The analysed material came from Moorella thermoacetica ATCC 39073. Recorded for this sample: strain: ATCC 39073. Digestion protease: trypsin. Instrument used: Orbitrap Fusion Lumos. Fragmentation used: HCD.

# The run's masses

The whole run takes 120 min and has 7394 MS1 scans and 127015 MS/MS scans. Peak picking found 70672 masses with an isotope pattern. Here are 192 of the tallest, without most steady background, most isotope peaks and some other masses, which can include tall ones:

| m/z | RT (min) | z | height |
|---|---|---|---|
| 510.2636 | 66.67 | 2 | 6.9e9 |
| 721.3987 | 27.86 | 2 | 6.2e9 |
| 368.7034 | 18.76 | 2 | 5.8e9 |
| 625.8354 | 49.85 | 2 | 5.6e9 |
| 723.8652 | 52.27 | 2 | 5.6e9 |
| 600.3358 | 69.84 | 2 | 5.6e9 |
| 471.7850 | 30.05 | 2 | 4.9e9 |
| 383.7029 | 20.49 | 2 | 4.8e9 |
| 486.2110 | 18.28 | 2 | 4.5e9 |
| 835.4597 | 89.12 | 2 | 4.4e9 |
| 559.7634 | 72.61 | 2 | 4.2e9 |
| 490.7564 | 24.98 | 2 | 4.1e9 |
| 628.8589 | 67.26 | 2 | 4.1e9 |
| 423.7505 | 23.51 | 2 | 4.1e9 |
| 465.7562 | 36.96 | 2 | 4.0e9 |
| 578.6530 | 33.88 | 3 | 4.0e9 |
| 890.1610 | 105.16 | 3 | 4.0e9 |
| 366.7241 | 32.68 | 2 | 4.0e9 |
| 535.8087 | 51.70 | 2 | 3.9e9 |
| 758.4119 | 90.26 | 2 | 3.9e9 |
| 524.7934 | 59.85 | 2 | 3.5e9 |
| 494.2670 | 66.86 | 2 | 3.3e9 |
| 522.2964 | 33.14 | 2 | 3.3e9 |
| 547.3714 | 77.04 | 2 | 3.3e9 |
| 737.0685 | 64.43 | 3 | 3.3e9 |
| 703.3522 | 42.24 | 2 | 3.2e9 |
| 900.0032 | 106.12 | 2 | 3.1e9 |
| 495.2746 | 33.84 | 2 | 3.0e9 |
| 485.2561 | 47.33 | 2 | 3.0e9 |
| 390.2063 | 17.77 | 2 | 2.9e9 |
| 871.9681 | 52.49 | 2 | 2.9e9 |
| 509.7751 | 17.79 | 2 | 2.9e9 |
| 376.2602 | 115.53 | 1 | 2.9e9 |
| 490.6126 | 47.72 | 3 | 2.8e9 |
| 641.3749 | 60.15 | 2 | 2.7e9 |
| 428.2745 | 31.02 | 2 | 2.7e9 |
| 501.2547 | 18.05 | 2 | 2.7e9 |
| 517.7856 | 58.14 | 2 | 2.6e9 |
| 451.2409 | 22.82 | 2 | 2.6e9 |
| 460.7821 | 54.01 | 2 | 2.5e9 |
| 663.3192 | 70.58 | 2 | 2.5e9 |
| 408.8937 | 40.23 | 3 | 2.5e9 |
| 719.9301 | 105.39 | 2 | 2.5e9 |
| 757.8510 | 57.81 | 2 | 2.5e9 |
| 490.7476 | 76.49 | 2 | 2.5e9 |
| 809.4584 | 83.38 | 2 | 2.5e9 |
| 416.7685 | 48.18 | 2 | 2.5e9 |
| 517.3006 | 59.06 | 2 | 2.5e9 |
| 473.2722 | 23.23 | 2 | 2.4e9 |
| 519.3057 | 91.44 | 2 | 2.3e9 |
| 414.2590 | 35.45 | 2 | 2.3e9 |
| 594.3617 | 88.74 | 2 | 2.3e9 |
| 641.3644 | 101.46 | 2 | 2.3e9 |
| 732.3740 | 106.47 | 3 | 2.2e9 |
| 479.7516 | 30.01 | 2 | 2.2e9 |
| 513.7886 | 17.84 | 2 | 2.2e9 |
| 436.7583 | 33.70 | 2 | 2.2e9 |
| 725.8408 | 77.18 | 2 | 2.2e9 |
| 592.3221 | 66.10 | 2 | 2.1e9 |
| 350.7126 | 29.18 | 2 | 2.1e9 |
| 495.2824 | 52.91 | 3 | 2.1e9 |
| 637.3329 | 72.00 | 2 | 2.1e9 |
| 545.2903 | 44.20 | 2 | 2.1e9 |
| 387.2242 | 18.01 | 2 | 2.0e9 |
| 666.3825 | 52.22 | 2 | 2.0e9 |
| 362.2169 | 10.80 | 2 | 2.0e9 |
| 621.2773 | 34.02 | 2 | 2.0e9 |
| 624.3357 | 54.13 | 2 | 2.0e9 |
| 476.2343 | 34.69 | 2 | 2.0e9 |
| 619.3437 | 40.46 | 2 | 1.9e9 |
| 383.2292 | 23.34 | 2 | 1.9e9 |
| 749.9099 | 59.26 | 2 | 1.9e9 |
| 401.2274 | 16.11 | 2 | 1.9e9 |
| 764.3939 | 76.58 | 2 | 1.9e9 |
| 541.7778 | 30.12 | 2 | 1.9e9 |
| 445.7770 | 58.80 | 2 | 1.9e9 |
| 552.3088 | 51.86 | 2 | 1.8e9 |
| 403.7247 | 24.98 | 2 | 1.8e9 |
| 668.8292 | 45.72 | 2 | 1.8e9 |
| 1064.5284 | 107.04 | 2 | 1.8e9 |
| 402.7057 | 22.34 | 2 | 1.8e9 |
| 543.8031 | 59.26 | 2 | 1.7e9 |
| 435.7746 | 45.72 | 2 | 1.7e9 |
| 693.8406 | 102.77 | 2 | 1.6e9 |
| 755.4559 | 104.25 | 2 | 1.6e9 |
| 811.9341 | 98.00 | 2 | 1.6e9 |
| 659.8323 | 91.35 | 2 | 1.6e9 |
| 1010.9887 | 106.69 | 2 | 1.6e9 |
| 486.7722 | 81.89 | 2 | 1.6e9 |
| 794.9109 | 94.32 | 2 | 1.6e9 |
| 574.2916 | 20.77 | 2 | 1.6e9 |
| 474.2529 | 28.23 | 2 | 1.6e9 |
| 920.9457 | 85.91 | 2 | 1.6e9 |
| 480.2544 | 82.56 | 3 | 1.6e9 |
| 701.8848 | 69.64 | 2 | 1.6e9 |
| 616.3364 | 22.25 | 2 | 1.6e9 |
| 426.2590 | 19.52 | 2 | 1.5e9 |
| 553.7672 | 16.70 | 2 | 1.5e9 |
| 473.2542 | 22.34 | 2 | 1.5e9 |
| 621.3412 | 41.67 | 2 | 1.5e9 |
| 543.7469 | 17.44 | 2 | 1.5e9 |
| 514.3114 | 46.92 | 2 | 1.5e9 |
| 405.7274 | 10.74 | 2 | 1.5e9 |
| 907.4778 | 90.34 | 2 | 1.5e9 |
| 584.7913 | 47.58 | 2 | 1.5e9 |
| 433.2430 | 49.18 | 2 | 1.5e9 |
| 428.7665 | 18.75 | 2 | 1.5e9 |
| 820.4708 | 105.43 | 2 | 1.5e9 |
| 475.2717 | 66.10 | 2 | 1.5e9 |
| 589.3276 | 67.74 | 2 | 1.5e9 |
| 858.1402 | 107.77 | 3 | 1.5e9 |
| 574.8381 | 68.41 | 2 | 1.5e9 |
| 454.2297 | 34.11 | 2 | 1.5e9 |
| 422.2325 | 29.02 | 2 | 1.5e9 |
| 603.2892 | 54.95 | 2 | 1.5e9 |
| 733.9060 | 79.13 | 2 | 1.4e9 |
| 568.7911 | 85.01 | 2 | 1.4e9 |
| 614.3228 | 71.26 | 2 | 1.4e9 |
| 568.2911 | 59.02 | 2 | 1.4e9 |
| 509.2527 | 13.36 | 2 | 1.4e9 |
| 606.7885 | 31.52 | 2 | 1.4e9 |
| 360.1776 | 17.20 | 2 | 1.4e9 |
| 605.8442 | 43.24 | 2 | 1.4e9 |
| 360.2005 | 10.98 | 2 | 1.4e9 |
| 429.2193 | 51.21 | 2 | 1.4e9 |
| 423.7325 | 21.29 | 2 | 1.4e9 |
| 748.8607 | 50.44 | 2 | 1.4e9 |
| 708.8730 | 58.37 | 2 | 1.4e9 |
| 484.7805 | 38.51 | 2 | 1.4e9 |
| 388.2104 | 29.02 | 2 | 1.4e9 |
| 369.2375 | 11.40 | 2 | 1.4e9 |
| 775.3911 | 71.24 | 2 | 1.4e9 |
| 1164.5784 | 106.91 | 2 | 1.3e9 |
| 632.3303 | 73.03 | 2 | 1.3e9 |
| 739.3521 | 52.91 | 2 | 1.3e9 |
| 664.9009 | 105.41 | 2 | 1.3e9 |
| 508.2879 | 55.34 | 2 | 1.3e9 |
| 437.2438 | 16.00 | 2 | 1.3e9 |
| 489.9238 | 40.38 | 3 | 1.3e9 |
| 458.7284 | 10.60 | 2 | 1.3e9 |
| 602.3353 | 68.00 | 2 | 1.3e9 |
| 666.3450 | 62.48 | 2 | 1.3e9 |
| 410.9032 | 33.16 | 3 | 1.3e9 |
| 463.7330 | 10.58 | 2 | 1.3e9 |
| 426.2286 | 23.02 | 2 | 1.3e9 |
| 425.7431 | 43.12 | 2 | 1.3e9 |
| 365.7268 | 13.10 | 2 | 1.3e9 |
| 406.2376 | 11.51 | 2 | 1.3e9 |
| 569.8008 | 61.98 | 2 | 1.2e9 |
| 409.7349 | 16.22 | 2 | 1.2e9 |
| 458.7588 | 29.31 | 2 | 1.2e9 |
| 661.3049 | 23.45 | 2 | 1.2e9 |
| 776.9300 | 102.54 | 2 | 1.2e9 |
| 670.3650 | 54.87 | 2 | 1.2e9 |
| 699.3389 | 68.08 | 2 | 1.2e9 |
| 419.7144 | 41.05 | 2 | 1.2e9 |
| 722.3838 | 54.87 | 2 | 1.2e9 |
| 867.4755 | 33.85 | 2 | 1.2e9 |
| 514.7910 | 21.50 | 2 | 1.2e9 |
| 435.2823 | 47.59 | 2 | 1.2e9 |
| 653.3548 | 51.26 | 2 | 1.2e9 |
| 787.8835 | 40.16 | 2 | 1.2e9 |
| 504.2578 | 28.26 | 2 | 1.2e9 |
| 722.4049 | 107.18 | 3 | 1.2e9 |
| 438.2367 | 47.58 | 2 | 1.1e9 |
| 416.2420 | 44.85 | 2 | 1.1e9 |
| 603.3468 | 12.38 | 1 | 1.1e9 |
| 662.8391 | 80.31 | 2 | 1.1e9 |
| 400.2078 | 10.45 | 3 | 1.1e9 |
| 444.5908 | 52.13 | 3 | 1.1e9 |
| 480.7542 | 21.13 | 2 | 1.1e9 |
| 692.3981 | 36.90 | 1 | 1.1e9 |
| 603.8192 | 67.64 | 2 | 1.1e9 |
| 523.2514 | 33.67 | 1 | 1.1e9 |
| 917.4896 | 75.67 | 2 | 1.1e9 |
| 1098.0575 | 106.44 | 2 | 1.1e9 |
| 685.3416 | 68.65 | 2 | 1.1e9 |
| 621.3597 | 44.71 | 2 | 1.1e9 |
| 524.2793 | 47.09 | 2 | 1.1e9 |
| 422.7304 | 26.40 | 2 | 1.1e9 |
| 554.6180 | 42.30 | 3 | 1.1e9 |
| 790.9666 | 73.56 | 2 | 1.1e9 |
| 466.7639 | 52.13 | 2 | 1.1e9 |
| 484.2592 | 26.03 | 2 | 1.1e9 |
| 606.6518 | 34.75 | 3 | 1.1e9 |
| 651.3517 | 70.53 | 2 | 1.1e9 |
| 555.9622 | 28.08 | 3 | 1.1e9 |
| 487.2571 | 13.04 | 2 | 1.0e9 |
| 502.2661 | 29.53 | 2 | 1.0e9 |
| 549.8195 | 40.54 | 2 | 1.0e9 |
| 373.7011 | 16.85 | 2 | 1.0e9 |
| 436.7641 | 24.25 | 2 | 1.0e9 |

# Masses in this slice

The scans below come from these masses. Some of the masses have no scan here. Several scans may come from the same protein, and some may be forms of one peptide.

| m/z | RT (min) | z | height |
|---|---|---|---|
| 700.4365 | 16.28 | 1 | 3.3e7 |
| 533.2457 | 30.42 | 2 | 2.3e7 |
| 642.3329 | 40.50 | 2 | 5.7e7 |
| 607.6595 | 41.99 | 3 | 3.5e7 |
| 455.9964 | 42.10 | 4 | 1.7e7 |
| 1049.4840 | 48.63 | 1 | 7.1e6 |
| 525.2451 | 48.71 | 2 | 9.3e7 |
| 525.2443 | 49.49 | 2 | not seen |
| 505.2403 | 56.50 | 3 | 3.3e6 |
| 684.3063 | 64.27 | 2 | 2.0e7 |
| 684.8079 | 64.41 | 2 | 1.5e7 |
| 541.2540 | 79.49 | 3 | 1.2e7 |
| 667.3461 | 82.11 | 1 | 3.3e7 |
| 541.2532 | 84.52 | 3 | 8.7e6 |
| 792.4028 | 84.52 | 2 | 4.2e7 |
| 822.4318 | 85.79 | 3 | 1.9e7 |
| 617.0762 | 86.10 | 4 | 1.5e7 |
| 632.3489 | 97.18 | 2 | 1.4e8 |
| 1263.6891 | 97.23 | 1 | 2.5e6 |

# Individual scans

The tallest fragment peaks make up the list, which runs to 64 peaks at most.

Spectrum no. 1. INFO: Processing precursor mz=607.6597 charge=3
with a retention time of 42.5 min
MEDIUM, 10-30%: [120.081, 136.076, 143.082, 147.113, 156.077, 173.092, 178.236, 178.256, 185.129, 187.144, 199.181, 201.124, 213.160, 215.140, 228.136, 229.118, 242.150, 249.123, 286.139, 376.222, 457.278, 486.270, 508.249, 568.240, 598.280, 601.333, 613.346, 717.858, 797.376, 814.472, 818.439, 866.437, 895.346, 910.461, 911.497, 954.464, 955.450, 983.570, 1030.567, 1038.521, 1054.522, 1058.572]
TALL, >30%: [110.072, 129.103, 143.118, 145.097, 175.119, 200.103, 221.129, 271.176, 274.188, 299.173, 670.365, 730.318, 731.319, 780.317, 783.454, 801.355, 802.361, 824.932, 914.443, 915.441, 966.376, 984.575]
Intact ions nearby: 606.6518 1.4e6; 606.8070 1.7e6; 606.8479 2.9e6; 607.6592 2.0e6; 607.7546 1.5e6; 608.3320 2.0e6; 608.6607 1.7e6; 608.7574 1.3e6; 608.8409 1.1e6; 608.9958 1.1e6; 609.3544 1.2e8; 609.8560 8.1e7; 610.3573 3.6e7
Candidate: TAASTHLDLQIGSTHIR (very likely)
Protein: Hydroxyneurosporene synthase (CrtC) (Moth_1148, Q2RJC7)
Peak annotations: 175.12 y1+, 613.35 y5+, 670.37 y6+, 783.45 y7+, 911.50 y8+, 824.93 y15++, 173.09 b2+, 797.38 b8+, 910.46 b9+, 1038.52 b10+, 271.18 y2-NH3+, 145.10 a2+, 299.17 internal QIG, 110.07 immonium H

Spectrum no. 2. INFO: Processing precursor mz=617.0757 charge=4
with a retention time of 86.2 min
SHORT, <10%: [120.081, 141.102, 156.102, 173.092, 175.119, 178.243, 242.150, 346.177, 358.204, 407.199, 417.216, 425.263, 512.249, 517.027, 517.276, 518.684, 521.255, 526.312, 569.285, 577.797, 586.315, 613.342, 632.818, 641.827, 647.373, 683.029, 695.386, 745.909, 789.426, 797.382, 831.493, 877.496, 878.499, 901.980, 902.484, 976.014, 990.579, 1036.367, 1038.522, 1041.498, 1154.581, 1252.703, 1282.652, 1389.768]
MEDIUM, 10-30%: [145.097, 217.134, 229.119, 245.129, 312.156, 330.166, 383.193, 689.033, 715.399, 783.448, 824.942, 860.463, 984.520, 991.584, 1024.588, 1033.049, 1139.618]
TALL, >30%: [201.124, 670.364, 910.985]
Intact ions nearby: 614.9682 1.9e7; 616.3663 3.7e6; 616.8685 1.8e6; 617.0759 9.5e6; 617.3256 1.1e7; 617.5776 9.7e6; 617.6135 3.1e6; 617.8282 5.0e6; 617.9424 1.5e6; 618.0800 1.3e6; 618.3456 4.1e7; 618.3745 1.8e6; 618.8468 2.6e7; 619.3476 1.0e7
Compared with scan 1, the neutral mass is about 644.32 Da heavier. Recurring here: scan 1's y1+, y5+, y6+, y7+ and y15++.
Candidate: DITAPFTAASTHLDLQIGSTHIR (near certain)
Protein: Hydroxyneurosporene synthase (CrtC) (Moth_1148, Q2RJC7)
Peak annotations: 175.12 y1+, 425.26 y3+, 526.31 y4+, 613.34 y5+, 670.36 y6+, 783.45 y7+, 1024.59 y9+, 1139.62 y10+, 1252.70 y11+, 1389.77 y12+, 695.39 y12++, 745.91 y13++, 789.43 y14++, 824.94 y15++, 860.46 y16++, 910.99 y17++, 984.52 y18++, 1033.05 y19++, 689.03 y19+++, 229.12 b2+, 330.17 b3+, 901.98 y17-H2O++, 976.01 y18-NH3++, 312.16 b3-H2O+, 383.19 b4-H2O+, 201.12 a2+, 145.10 internal TA-CO, 173.09 internal TA, 217.13 internal PF-CO, 242.15 internal LQ, 245.13 internal PF, 346.18 internal PFT, 417.22 internal TAPF, 120.08 immonium F, 902.48 y17-H2O++ 13C

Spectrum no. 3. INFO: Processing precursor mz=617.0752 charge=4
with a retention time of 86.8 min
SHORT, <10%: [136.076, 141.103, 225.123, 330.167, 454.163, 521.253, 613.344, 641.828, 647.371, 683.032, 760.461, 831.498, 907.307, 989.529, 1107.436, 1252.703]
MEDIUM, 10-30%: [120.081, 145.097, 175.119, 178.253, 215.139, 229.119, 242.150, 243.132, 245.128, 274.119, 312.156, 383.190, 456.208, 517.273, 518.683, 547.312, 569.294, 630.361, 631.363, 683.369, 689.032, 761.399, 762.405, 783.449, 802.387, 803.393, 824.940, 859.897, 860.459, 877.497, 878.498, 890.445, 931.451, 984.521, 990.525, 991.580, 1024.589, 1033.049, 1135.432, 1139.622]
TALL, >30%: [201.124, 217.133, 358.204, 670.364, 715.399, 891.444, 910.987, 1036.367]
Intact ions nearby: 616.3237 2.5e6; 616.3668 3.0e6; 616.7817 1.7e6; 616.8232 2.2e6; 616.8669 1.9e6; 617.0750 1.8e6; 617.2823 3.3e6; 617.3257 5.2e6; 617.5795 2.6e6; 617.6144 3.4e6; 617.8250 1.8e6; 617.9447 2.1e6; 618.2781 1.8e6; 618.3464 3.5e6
Same precursor as scan 2. The peaks in common include scan 2's y10+, y11+, y15++, y16++, y17++, y18++, y19++ and y19+++.
Candidate: DITAPFTAASTHLDLQIGSTHIR (near certain)
Protein: Hydroxyneurosporene synthase (CrtC) (Moth_1148, Q2RJC7)
Peak annotations: 175.12 y1+, 613.34 y5+, 670.36 y6+, 783.45 y7+, 1024.59 y9+, 1139.62 y10+, 1252.70 y11+, 824.94 y15++, 860.46 y16++, 910.99 y17++, 984.52 y18++, 1033.05 y19++, 689.03 y19+++, 229.12 b2+, 330.17 b3+, 312.16 b3-H2O+, 383.19 b4-H2O+, 201.12 a2+, 120.08 immonium F
Looks chimeric with: ELVEMLDNLR (2+), giving 517.27 y4+, 630.36 y5+, 761.40 y6+, 890.45 y7+

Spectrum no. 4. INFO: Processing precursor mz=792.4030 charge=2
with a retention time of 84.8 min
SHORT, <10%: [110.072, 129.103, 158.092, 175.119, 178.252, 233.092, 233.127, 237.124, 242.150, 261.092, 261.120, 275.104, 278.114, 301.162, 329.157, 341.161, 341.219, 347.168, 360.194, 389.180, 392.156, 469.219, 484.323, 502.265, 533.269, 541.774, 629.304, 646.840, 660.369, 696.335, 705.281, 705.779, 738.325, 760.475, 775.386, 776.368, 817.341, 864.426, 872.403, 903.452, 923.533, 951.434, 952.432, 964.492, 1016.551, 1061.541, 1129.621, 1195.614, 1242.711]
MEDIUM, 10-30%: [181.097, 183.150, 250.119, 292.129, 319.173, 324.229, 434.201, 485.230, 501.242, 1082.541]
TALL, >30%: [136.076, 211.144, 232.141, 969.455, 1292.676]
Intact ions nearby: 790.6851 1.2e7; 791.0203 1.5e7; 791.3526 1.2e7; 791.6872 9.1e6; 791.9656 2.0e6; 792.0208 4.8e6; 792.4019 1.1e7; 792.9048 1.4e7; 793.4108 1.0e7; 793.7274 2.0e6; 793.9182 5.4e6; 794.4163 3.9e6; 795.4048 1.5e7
Candidate: YQPLLPGWQPGDGR (near certain)
Protein: Hydroxyneurosporene synthase (CrtC) (Moth_1148, Q2RJC7)
Peak annotations: 175.12 y1+, 232.14 y2+, 347.17 y3+, 501.24 y5+, 629.30 y6+, 872.40 y8+, 969.46 y9+, 485.23 y9++, 1082.54 y10+, 541.77 y10++, 1195.61 y11+, 1292.68 y12+, 646.84 y12++, 292.13 b2+, 389.18 b3+, 502.27 b4+, 158.09 y1-NH3+, 329.16 y3-H2O+, 952.43 y9-NH3+, 275.10 b2-NH3+, 183.15 internal PL-CO, 211.14 internal PL, 324.23 internal PLL, 341.16 internal PGW, 469.22 internal PGWQ, 136.08 immonium Y

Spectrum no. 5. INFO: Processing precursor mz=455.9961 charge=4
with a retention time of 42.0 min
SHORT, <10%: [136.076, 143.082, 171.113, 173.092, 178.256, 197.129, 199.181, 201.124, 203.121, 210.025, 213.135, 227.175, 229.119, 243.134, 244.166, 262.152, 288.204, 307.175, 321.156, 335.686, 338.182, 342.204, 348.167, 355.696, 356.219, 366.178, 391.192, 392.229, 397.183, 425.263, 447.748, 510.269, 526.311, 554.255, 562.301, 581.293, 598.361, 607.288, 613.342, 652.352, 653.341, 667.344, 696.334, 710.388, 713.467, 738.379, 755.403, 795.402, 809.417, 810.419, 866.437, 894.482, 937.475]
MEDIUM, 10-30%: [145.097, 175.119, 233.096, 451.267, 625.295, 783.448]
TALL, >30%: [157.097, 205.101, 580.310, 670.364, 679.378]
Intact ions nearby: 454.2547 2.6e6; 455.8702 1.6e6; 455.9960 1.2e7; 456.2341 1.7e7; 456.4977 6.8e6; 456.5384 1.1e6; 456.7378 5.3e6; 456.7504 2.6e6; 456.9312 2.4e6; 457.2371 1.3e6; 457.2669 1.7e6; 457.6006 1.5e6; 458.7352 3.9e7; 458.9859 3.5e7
The same neutral mass as scan 1, at another charge and at about the same time. Shared peaks include scan 1's b2+, y1+, y5+, y6+ and y7+.
Candidate: TAASTHLDLQIGSTHIR (near certain)
Protein: Hydroxyneurosporene synthase (CrtC) (Moth_1148, Q2RJC7)
Peak annotations: 175.12 y1+, 288.20 y2+, 425.26 y3+, 213.14 y3++, 526.31 y4+, 613.34 y5+, 307.18 y5++, 670.36 y6+, 335.69 y6++, 783.45 y7+, 392.23 y7++, 342.20 y9+++, 173.09 b2+, 652.35 y6-H2O+, 653.34 y6-NH3+, 894.48 y8-NH3+, 447.75 y8-NH3++, 145.10 a2+, 366.18 internal HLD, 397.18 internal ASTH

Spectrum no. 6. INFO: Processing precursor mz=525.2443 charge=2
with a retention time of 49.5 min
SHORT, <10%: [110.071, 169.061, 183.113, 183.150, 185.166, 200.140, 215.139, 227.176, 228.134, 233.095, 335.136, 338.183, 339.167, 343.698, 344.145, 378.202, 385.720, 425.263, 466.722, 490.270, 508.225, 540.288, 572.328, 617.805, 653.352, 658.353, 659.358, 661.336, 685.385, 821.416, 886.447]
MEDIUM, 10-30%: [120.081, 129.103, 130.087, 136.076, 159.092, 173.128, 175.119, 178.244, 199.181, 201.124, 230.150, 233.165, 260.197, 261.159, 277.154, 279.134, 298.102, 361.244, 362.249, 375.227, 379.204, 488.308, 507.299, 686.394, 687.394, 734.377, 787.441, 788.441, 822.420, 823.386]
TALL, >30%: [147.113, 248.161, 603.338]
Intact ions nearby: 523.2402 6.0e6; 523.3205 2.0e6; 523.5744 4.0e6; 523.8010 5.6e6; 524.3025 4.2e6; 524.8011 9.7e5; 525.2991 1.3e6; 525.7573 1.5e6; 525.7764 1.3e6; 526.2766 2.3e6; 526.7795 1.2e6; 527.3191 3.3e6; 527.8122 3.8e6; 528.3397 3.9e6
Candidate: EGEMDLDLK (near certain)
Protein: Hydroxyneurosporene synthase (CrtC) (Moth_1148, Q2RJC7)
Peak annotations: 147.11 y1+, 260.20 y2+, 375.23 y3+, 488.31 y4+, 603.34 y5+, 734.38 y6+, 129.10 y1-H2O+, 130.09 y1-NH3+, 169.06 b2-H2O+, 298.10 b3-H2O+

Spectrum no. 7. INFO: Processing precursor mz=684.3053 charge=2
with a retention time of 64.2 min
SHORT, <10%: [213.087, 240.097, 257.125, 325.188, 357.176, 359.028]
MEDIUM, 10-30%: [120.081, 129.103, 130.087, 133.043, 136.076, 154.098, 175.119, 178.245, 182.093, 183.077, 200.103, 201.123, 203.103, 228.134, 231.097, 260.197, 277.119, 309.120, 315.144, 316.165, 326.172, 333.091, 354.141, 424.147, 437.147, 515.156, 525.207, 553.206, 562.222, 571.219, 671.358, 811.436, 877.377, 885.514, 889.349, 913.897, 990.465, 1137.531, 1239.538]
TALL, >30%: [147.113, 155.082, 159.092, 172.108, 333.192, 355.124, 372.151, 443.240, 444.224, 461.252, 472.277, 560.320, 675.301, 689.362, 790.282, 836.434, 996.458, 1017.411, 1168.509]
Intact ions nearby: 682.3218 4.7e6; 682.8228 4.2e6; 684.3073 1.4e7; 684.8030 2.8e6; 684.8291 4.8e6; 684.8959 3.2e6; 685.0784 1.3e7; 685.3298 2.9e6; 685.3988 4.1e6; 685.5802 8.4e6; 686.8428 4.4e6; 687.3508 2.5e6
Candidate: QAGDC(+57.02)FEVQWK (near certain)
Protein: Hydroxyneurosporene synthase (CrtC) (Moth_1148, Q2RJC7)
Peak annotations: 147.11 y1+, 333.19 y2+, 461.25 y3+, 560.32 y4+, 689.36 y5+, 836.43 y6+, 996.46 y7+, 1168.51 y9+, 1239.54 y10+, 200.10 b2+, 257.13 b3+, 372.15 b4+, 129.10 y1-H2O+, 130.09 y1-NH3+, 316.17 y2-NH3+, 443.24 y3-H2O+, 444.22 y3-NH3+, 671.36 y5-H2O+, 182.09 b2-H2O+, 183.08 b2-NH3+, 240.10 b3-NH3+, 354.14 b4-H2O+, 355.12 b4-NH3+, 515.16 b5-NH3+, 790.28 b7-H2O+, 889.35 b8-H2O+, 1017.41 b9-H2O+, 172.11 a2+, 675.30 p-H2O++, 228.13 internal VQ, 277.12 internal FE, 315.14 internal QW, 357.18 internal EVQ, 437.15 internal C(+57.02)FE, 120.08 immonium F, 133.04 immonium C(cam), 159.09 immonium W

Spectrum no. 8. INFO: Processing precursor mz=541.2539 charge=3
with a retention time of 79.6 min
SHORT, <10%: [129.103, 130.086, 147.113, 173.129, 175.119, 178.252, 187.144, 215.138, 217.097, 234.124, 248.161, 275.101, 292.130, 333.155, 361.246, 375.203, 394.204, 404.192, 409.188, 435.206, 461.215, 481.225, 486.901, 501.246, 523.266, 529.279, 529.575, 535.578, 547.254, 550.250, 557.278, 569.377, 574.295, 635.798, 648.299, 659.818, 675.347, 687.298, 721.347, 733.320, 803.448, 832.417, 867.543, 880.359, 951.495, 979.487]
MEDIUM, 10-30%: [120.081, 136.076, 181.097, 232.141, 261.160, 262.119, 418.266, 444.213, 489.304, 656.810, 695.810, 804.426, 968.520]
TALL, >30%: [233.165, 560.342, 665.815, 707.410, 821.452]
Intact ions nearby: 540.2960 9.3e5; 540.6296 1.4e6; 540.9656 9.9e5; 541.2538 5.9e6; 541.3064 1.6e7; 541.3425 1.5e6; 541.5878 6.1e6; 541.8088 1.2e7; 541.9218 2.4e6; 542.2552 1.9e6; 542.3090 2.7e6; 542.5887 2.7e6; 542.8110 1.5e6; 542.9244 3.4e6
Candidate: not identified

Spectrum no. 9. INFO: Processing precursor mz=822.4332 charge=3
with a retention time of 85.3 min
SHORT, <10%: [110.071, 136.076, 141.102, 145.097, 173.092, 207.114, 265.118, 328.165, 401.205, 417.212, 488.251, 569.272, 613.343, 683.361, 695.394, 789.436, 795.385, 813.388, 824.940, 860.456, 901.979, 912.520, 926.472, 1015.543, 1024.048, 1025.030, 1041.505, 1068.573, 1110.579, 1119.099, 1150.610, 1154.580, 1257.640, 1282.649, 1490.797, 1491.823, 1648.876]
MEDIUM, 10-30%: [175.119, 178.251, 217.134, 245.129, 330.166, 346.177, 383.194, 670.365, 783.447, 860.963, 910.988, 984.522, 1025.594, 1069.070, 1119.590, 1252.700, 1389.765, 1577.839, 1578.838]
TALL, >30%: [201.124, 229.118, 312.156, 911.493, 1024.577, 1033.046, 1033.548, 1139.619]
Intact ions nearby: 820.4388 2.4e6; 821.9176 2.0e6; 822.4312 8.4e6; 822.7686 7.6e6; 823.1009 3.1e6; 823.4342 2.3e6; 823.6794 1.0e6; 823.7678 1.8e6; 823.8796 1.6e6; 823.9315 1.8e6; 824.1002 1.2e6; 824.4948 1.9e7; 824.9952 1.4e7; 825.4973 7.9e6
The same neutral mass as scan 2, at another charge. Shared peaks include scan 2's y12+, y12++, y14++, y15++, y16++, y17++, y18++ and y19++.
Candidate: DITAPFTAASTHLDLQIGSTHIR (near certain)
Protein: Hydroxyneurosporene synthase (CrtC) (Moth_1148, Q2RJC7)
Peak annotations: 175.12 y1+, 613.34 y5+, 670.37 y6+, 783.45 y7+, 911.49 y8+, 1024.58 y9+, 1139.62 y10+, 1252.70 y11+, 1389.77 y12+, 695.39 y12++, 1490.80 y13+, 1577.84 y14+, 789.44 y14++, 1648.88 y15+, 824.94 y15++, 860.46 y16++, 910.99 y17++, 984.52 y18++, 1033.05 y19++, 1068.57 y20++, 1119.10 y21++, 229.12 b2+, 330.17 b3+, 401.21 b4+, 901.98 y17-H2O++, 1024.05 y19-H2O++, 1110.58 y21-NH3++, 312.16 b3-H2O+, 383.19 b4-H2O+, 201.12 a2+, 145.10 internal TA-CO, 173.09 internal TA, 217.13 internal PF-CO, 245.13 internal PF, 328.17 internal PFT-H2O, 346.18 internal PFT, 417.21 internal TAPF, 488.25 internal PFTAA, 110.07 immonium H, 860.96 y16++ 13C, 1033.55 y19++ 13C, 1069.07 y20++ 13C, 1578.84 y14+ 13C

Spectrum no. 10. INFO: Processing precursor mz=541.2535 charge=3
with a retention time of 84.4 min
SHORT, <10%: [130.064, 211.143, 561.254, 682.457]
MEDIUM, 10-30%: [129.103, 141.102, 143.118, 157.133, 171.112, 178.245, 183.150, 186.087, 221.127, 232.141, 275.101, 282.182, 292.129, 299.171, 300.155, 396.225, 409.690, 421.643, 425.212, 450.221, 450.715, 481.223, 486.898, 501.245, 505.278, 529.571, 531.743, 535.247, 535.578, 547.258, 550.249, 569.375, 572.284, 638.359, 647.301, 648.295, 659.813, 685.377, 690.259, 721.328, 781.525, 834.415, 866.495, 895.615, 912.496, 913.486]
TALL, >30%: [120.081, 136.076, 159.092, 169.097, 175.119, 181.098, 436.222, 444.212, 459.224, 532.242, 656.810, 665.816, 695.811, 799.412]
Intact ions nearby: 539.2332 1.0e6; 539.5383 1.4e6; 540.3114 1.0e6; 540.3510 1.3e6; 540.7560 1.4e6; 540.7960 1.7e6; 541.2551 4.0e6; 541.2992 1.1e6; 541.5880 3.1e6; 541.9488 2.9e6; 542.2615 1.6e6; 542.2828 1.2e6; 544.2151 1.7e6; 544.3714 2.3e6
Candidate: no confident match

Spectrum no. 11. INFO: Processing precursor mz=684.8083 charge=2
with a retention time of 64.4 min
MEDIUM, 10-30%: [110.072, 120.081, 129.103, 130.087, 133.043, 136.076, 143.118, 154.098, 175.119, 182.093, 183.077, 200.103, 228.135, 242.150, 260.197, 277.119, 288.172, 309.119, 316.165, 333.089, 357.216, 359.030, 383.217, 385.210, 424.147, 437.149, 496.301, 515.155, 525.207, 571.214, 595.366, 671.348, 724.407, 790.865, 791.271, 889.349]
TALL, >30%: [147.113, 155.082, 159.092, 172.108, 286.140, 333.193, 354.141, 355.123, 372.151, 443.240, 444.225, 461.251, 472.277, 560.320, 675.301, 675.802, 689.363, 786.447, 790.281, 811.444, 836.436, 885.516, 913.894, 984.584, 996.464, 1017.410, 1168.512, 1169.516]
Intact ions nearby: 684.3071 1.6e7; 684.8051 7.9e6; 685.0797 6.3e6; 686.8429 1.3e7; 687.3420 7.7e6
Candidate: QAGDC(+57.02)FEVQWK via the M+1 peak (near certain)
Protein: Hydroxyneurosporene synthase (CrtC) (Moth_1148, Q2RJC7)
Peak annotations: 147.11 y1+, 333.19 y2+, 461.25 y3+, 560.32 y4+, 689.36 y5+, 836.44 y6+, 996.46 y7+, 1168.51 y9+, 200.10 b2+, 372.15 b4+, 129.10 y1-H2O+, 130.09 y1-NH3+, 316.17 y2-NH3+, 443.24 y3-H2O+, 444.23 y3-NH3+, 671.35 y5-H2O+, 182.09 b2-H2O+, 183.08 b2-NH3+, 354.14 b4-H2O+, 355.12 b4-NH3+, 515.16 b5-NH3+, 790.28 b7-H2O+, 791.27 b7-NH3+, 889.35 b8-H2O+, 1017.41 b9-H2O+, 172.11 a2+, 675.30 p-H2O++, 228.14 internal VQ, 277.12 internal FE, 333.09 internal GDC(+57.02), 437.15 internal C(+57.02)FE, 120.08 immonium F, 133.04 immonium C(cam), 159.09 immonium W, 675.80 p-H2O++ 13C, 1169.52 y9+ 13C

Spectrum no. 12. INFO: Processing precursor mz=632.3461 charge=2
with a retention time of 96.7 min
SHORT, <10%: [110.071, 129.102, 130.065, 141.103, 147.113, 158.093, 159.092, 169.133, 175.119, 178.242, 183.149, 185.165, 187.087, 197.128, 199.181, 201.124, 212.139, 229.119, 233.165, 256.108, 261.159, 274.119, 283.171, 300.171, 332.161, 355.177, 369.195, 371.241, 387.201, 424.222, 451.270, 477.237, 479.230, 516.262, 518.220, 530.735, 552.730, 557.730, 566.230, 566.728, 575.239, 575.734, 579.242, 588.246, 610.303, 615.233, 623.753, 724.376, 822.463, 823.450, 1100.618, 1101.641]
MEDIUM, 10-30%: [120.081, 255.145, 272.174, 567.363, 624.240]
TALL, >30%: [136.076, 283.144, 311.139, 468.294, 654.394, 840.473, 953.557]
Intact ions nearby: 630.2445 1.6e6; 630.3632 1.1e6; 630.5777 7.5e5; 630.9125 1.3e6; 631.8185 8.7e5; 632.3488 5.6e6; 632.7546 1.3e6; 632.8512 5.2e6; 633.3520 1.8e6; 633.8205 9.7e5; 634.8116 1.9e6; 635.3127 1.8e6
Candidate: YFIWSVPVPR (near certain)
Protein: Hydroxyneurosporene synthase (CrtC) (Moth_1148, Q2RJC7)
Peak annotations: 175.12 y1+, 272.17 y2+, 371.24 y3+, 468.29 y4+, 567.36 y5+, 654.39 y6+, 840.47 y7+, 953.56 y8+, 1100.62 y9+, 311.14 b2+, 424.22 b3+, 610.30 b4+, 158.09 y1-NH3+, 255.15 y2-NH3+, 451.27 y4-NH3+, 822.46 y7-H2O+, 823.45 y7-NH3+, 283.14 a2+, 169.13 internal VP-CO, 197.13 internal VP, 233.17 internal FI-CO, 256.11 internal WS-H2O, 261.16 internal FI, 274.12 internal WS, 300.17 internal IW, 369.20 internal IWS-H2O, 387.20 internal IWS, 120.08 immonium F, 136.08 immonium Y, 159.09 immonium W

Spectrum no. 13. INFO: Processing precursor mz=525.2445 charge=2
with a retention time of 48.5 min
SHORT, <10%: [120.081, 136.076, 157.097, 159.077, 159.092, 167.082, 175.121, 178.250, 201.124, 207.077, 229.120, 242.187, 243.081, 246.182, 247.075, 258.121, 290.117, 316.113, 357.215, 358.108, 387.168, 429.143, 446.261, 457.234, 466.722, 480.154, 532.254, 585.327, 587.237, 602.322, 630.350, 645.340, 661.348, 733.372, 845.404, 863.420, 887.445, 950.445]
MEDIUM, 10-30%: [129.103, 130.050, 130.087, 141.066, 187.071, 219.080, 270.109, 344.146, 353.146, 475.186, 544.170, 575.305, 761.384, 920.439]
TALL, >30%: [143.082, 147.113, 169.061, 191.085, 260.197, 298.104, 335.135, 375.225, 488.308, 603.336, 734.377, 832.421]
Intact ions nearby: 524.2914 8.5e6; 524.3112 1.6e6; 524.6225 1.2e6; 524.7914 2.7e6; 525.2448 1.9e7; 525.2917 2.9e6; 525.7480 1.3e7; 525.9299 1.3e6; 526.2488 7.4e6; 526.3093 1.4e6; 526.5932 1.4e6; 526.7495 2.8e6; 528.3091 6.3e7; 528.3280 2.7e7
Same precursor as scan 6. Shared peaks include scan 6's y1+, y2+, y3+, y4+, y5+ and y6+.
Candidate: EGEMDLDLK (near certain)
Protein: Hydroxyneurosporene synthase (CrtC) (Moth_1148, Q2RJC7)
Peak annotations: 147.11 y1+, 260.20 y2+, 375.23 y3+, 488.31 y4+, 603.34 y5+, 734.38 y6+, 863.42 y7+, 920.44 y8+, 187.07 b2+, 316.11 b3+, 129.10 y1-H2O+, 130.09 y1-NH3+, 242.19 y2-H2O+, 357.22 y3-H2O+, 585.33 y5-H2O+, 845.40 y7-H2O+, 169.06 b2-H2O+, 298.10 b3-H2O+, 429.14 b4-H2O+, 544.17 b5-H2O+, 159.08 a2+, 201.12 internal DL-CO, 229.12 internal DL, 247.08 internal MD, 344.15 internal DLD, 475.19 internal MDLD
Looks chimeric with: SMAWEAEVK (2+), giving 219.08 b2+, 246.18 y2+, 290.12 b3+, 446.26 y4+, 575.31 y5+, 761.38 y6+, 832.42 y7+

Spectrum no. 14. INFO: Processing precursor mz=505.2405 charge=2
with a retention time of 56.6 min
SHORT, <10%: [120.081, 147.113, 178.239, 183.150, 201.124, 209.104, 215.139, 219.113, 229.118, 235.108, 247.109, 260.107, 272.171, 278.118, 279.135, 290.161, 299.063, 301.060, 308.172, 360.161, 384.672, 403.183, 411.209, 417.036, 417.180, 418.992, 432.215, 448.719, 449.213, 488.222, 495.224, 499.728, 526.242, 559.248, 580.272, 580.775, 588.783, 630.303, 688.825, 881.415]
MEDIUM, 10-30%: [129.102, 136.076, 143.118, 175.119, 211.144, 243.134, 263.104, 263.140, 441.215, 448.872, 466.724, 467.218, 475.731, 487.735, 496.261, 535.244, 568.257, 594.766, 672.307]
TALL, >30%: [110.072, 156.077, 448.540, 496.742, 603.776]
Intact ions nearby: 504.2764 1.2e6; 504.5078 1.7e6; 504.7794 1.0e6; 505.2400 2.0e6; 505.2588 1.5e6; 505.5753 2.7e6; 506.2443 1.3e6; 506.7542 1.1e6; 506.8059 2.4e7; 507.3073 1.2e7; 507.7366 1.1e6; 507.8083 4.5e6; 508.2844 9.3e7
Candidate: no reliable match

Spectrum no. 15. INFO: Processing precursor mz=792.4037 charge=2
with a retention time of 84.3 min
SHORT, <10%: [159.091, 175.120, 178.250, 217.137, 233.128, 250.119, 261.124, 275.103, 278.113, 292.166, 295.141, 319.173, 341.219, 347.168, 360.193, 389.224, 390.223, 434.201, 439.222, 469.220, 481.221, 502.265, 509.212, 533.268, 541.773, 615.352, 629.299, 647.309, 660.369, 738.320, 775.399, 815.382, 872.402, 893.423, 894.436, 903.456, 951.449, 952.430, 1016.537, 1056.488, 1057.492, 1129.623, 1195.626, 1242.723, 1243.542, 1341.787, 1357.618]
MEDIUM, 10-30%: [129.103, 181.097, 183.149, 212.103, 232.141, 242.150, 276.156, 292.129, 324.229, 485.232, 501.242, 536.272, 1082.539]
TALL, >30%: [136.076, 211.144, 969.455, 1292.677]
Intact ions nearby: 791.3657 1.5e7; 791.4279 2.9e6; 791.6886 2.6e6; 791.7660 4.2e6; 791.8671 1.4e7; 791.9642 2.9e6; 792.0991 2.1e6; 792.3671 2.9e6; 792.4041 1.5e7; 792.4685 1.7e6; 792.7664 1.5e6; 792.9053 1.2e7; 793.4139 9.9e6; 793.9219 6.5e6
The same precursor as scan 4. Recurring here: that scan's y6+, y8+, y9+, y9++, y10+, y10++, y11+ and y12+.
Candidate: YQPLLPGWQPGDGR (near certain)
Protein: Hydroxyneurosporene synthase (CrtC) (Moth_1148, Q2RJC7)
Peak annotations: 175.12 y1+, 232.14 y2+, 347.17 y3+, 501.24 y5+, 629.30 y6+, 815.38 y7+, 872.40 y8+, 969.46 y9+, 485.23 y9++, 1082.54 y10+, 541.77 y10++, 1195.63 y11+, 1292.68 y12+, 292.13 b2+, 502.27 b4+, 615.35 b5+, 951.45 y9-H2O+, 952.43 y9-NH3+, 275.10 b2-NH3+, 183.15 internal PL-CO, 211.14 internal PL, 324.23 internal PLL, 469.22 internal PGWQ, 136.08 immonium Y, 159.09 immonium W
Looks chimeric with: LQVILLQDGEVVTR (2+), giving 242.15 b2+, 341.22 b3+, 660.37 y6+, 775.40 y7+, 903.46 y8+, 1016.54 y9+, 1129.62 y10+

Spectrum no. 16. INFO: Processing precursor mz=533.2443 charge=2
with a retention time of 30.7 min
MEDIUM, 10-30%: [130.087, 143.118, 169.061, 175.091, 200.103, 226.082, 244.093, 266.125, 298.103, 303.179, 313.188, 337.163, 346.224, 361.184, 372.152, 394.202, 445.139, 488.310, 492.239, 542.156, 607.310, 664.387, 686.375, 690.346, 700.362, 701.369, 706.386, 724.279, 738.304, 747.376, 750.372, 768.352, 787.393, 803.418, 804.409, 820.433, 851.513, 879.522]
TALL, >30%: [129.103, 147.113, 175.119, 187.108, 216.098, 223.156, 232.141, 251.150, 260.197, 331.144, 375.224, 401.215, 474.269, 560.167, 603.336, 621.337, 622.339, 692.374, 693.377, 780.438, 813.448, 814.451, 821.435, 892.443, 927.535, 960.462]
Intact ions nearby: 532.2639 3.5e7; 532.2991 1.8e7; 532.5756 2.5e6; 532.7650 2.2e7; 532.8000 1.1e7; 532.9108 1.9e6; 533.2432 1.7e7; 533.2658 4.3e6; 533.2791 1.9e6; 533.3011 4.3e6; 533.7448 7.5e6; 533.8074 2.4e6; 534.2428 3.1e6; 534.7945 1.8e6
Relative to scan 13, this peptide measures about 16.00 Da heavier. Recurring here: that scan's y1+, y2+, y3+, y4+ and y5+. Shifted by that mass: scan 13's y6+ to 750.37.
Candidate: EGEM(+15.99)DLDLK (near certain)
Protein: Hydroxyneurosporene synthase (CrtC) (Moth_1148, Q2RJC7)
Peak annotations: 147.11 y1+, 260.20 y2+, 375.22 y3+, 488.31 y4+, 603.34 y5+, 750.37 y6+, 129.10 y1-H2O+, 130.09 y1-NH3+, 686.38 y6-CH4SO+, 169.06 b2-H2O+, 298.10 b3-H2O+, 445.14 b4-H2O+, 560.17 b5-H2O+
Looks chimeric with: NEQAFIEGR (2+), giving 175.12 y1+, 232.14 y2+, 244.09 b2+, 361.18 y3+, 372.15 b3+, 474.27 y4+, 621.34 y5+, 692.37 y6+, 820.43 y7+

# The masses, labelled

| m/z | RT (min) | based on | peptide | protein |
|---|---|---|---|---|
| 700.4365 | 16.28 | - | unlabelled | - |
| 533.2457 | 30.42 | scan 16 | EGEM(+15.99)DLDLK | Hydroxyneurosporene synthase (CrtC) (Q2RJC7) |
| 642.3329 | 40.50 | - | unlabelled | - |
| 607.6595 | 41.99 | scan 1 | TAASTHLDLQIGSTHIR | Hydroxyneurosporene synthase (CrtC) (Q2RJC7) |
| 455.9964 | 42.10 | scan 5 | TAASTHLDLQIGSTHIR | Hydroxyneurosporene synthase (CrtC) (Q2RJC7) |
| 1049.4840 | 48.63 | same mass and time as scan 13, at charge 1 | EGEMDLDLK | Hydroxyneurosporene synthase (CrtC) (Q2RJC7) |
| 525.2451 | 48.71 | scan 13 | EGEMDLDLK | Hydroxyneurosporene synthase (CrtC) (Q2RJC7) |
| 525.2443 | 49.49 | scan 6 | EGEMDLDLK | Hydroxyneurosporene synthase (CrtC) (Q2RJC7) |
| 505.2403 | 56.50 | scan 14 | unlabelled | - |
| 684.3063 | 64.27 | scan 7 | QAGDC(+57.02)FEVQWK | Hydroxyneurosporene synthase (CrtC) (Q2RJC7) |
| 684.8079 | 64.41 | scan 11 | QAGDC(+57.02)FEVQWK via the M+1 peak | Hydroxyneurosporene synthase (CrtC) (Q2RJC7) |
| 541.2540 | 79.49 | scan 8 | unlabelled | - |
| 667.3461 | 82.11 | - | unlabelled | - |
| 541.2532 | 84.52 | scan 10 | unlabelled | - |
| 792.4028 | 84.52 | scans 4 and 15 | YQPLLPGWQPGDGR | Hydroxyneurosporene synthase (CrtC) (Q2RJC7) |
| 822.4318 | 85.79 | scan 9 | DITAPFTAASTHLDLQIGSTHIR | Hydroxyneurosporene synthase (CrtC) (Q2RJC7) |
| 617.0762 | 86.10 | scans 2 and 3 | DITAPFTAASTHLDLQIGSTHIR | Hydroxyneurosporene synthase (CrtC) (Q2RJC7) |
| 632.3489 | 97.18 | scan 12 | YFIWSVPVPR | Hydroxyneurosporene synthase (CrtC) (Q2RJC7) |
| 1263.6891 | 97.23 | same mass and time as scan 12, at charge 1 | YFIWSVPVPR | Hydroxyneurosporene synthase (CrtC) (Q2RJC7) |

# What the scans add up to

- Scans 1, 2, 3, 4, 5, 6, 7, 9, 11, 12, 13, 15 and 16: 6 peptides of Hydroxyneurosporene synthase (CrtC) (Moth_1148, Q2RJC7). These scans cover residues 79-135 and 145-154 of its 328 residues.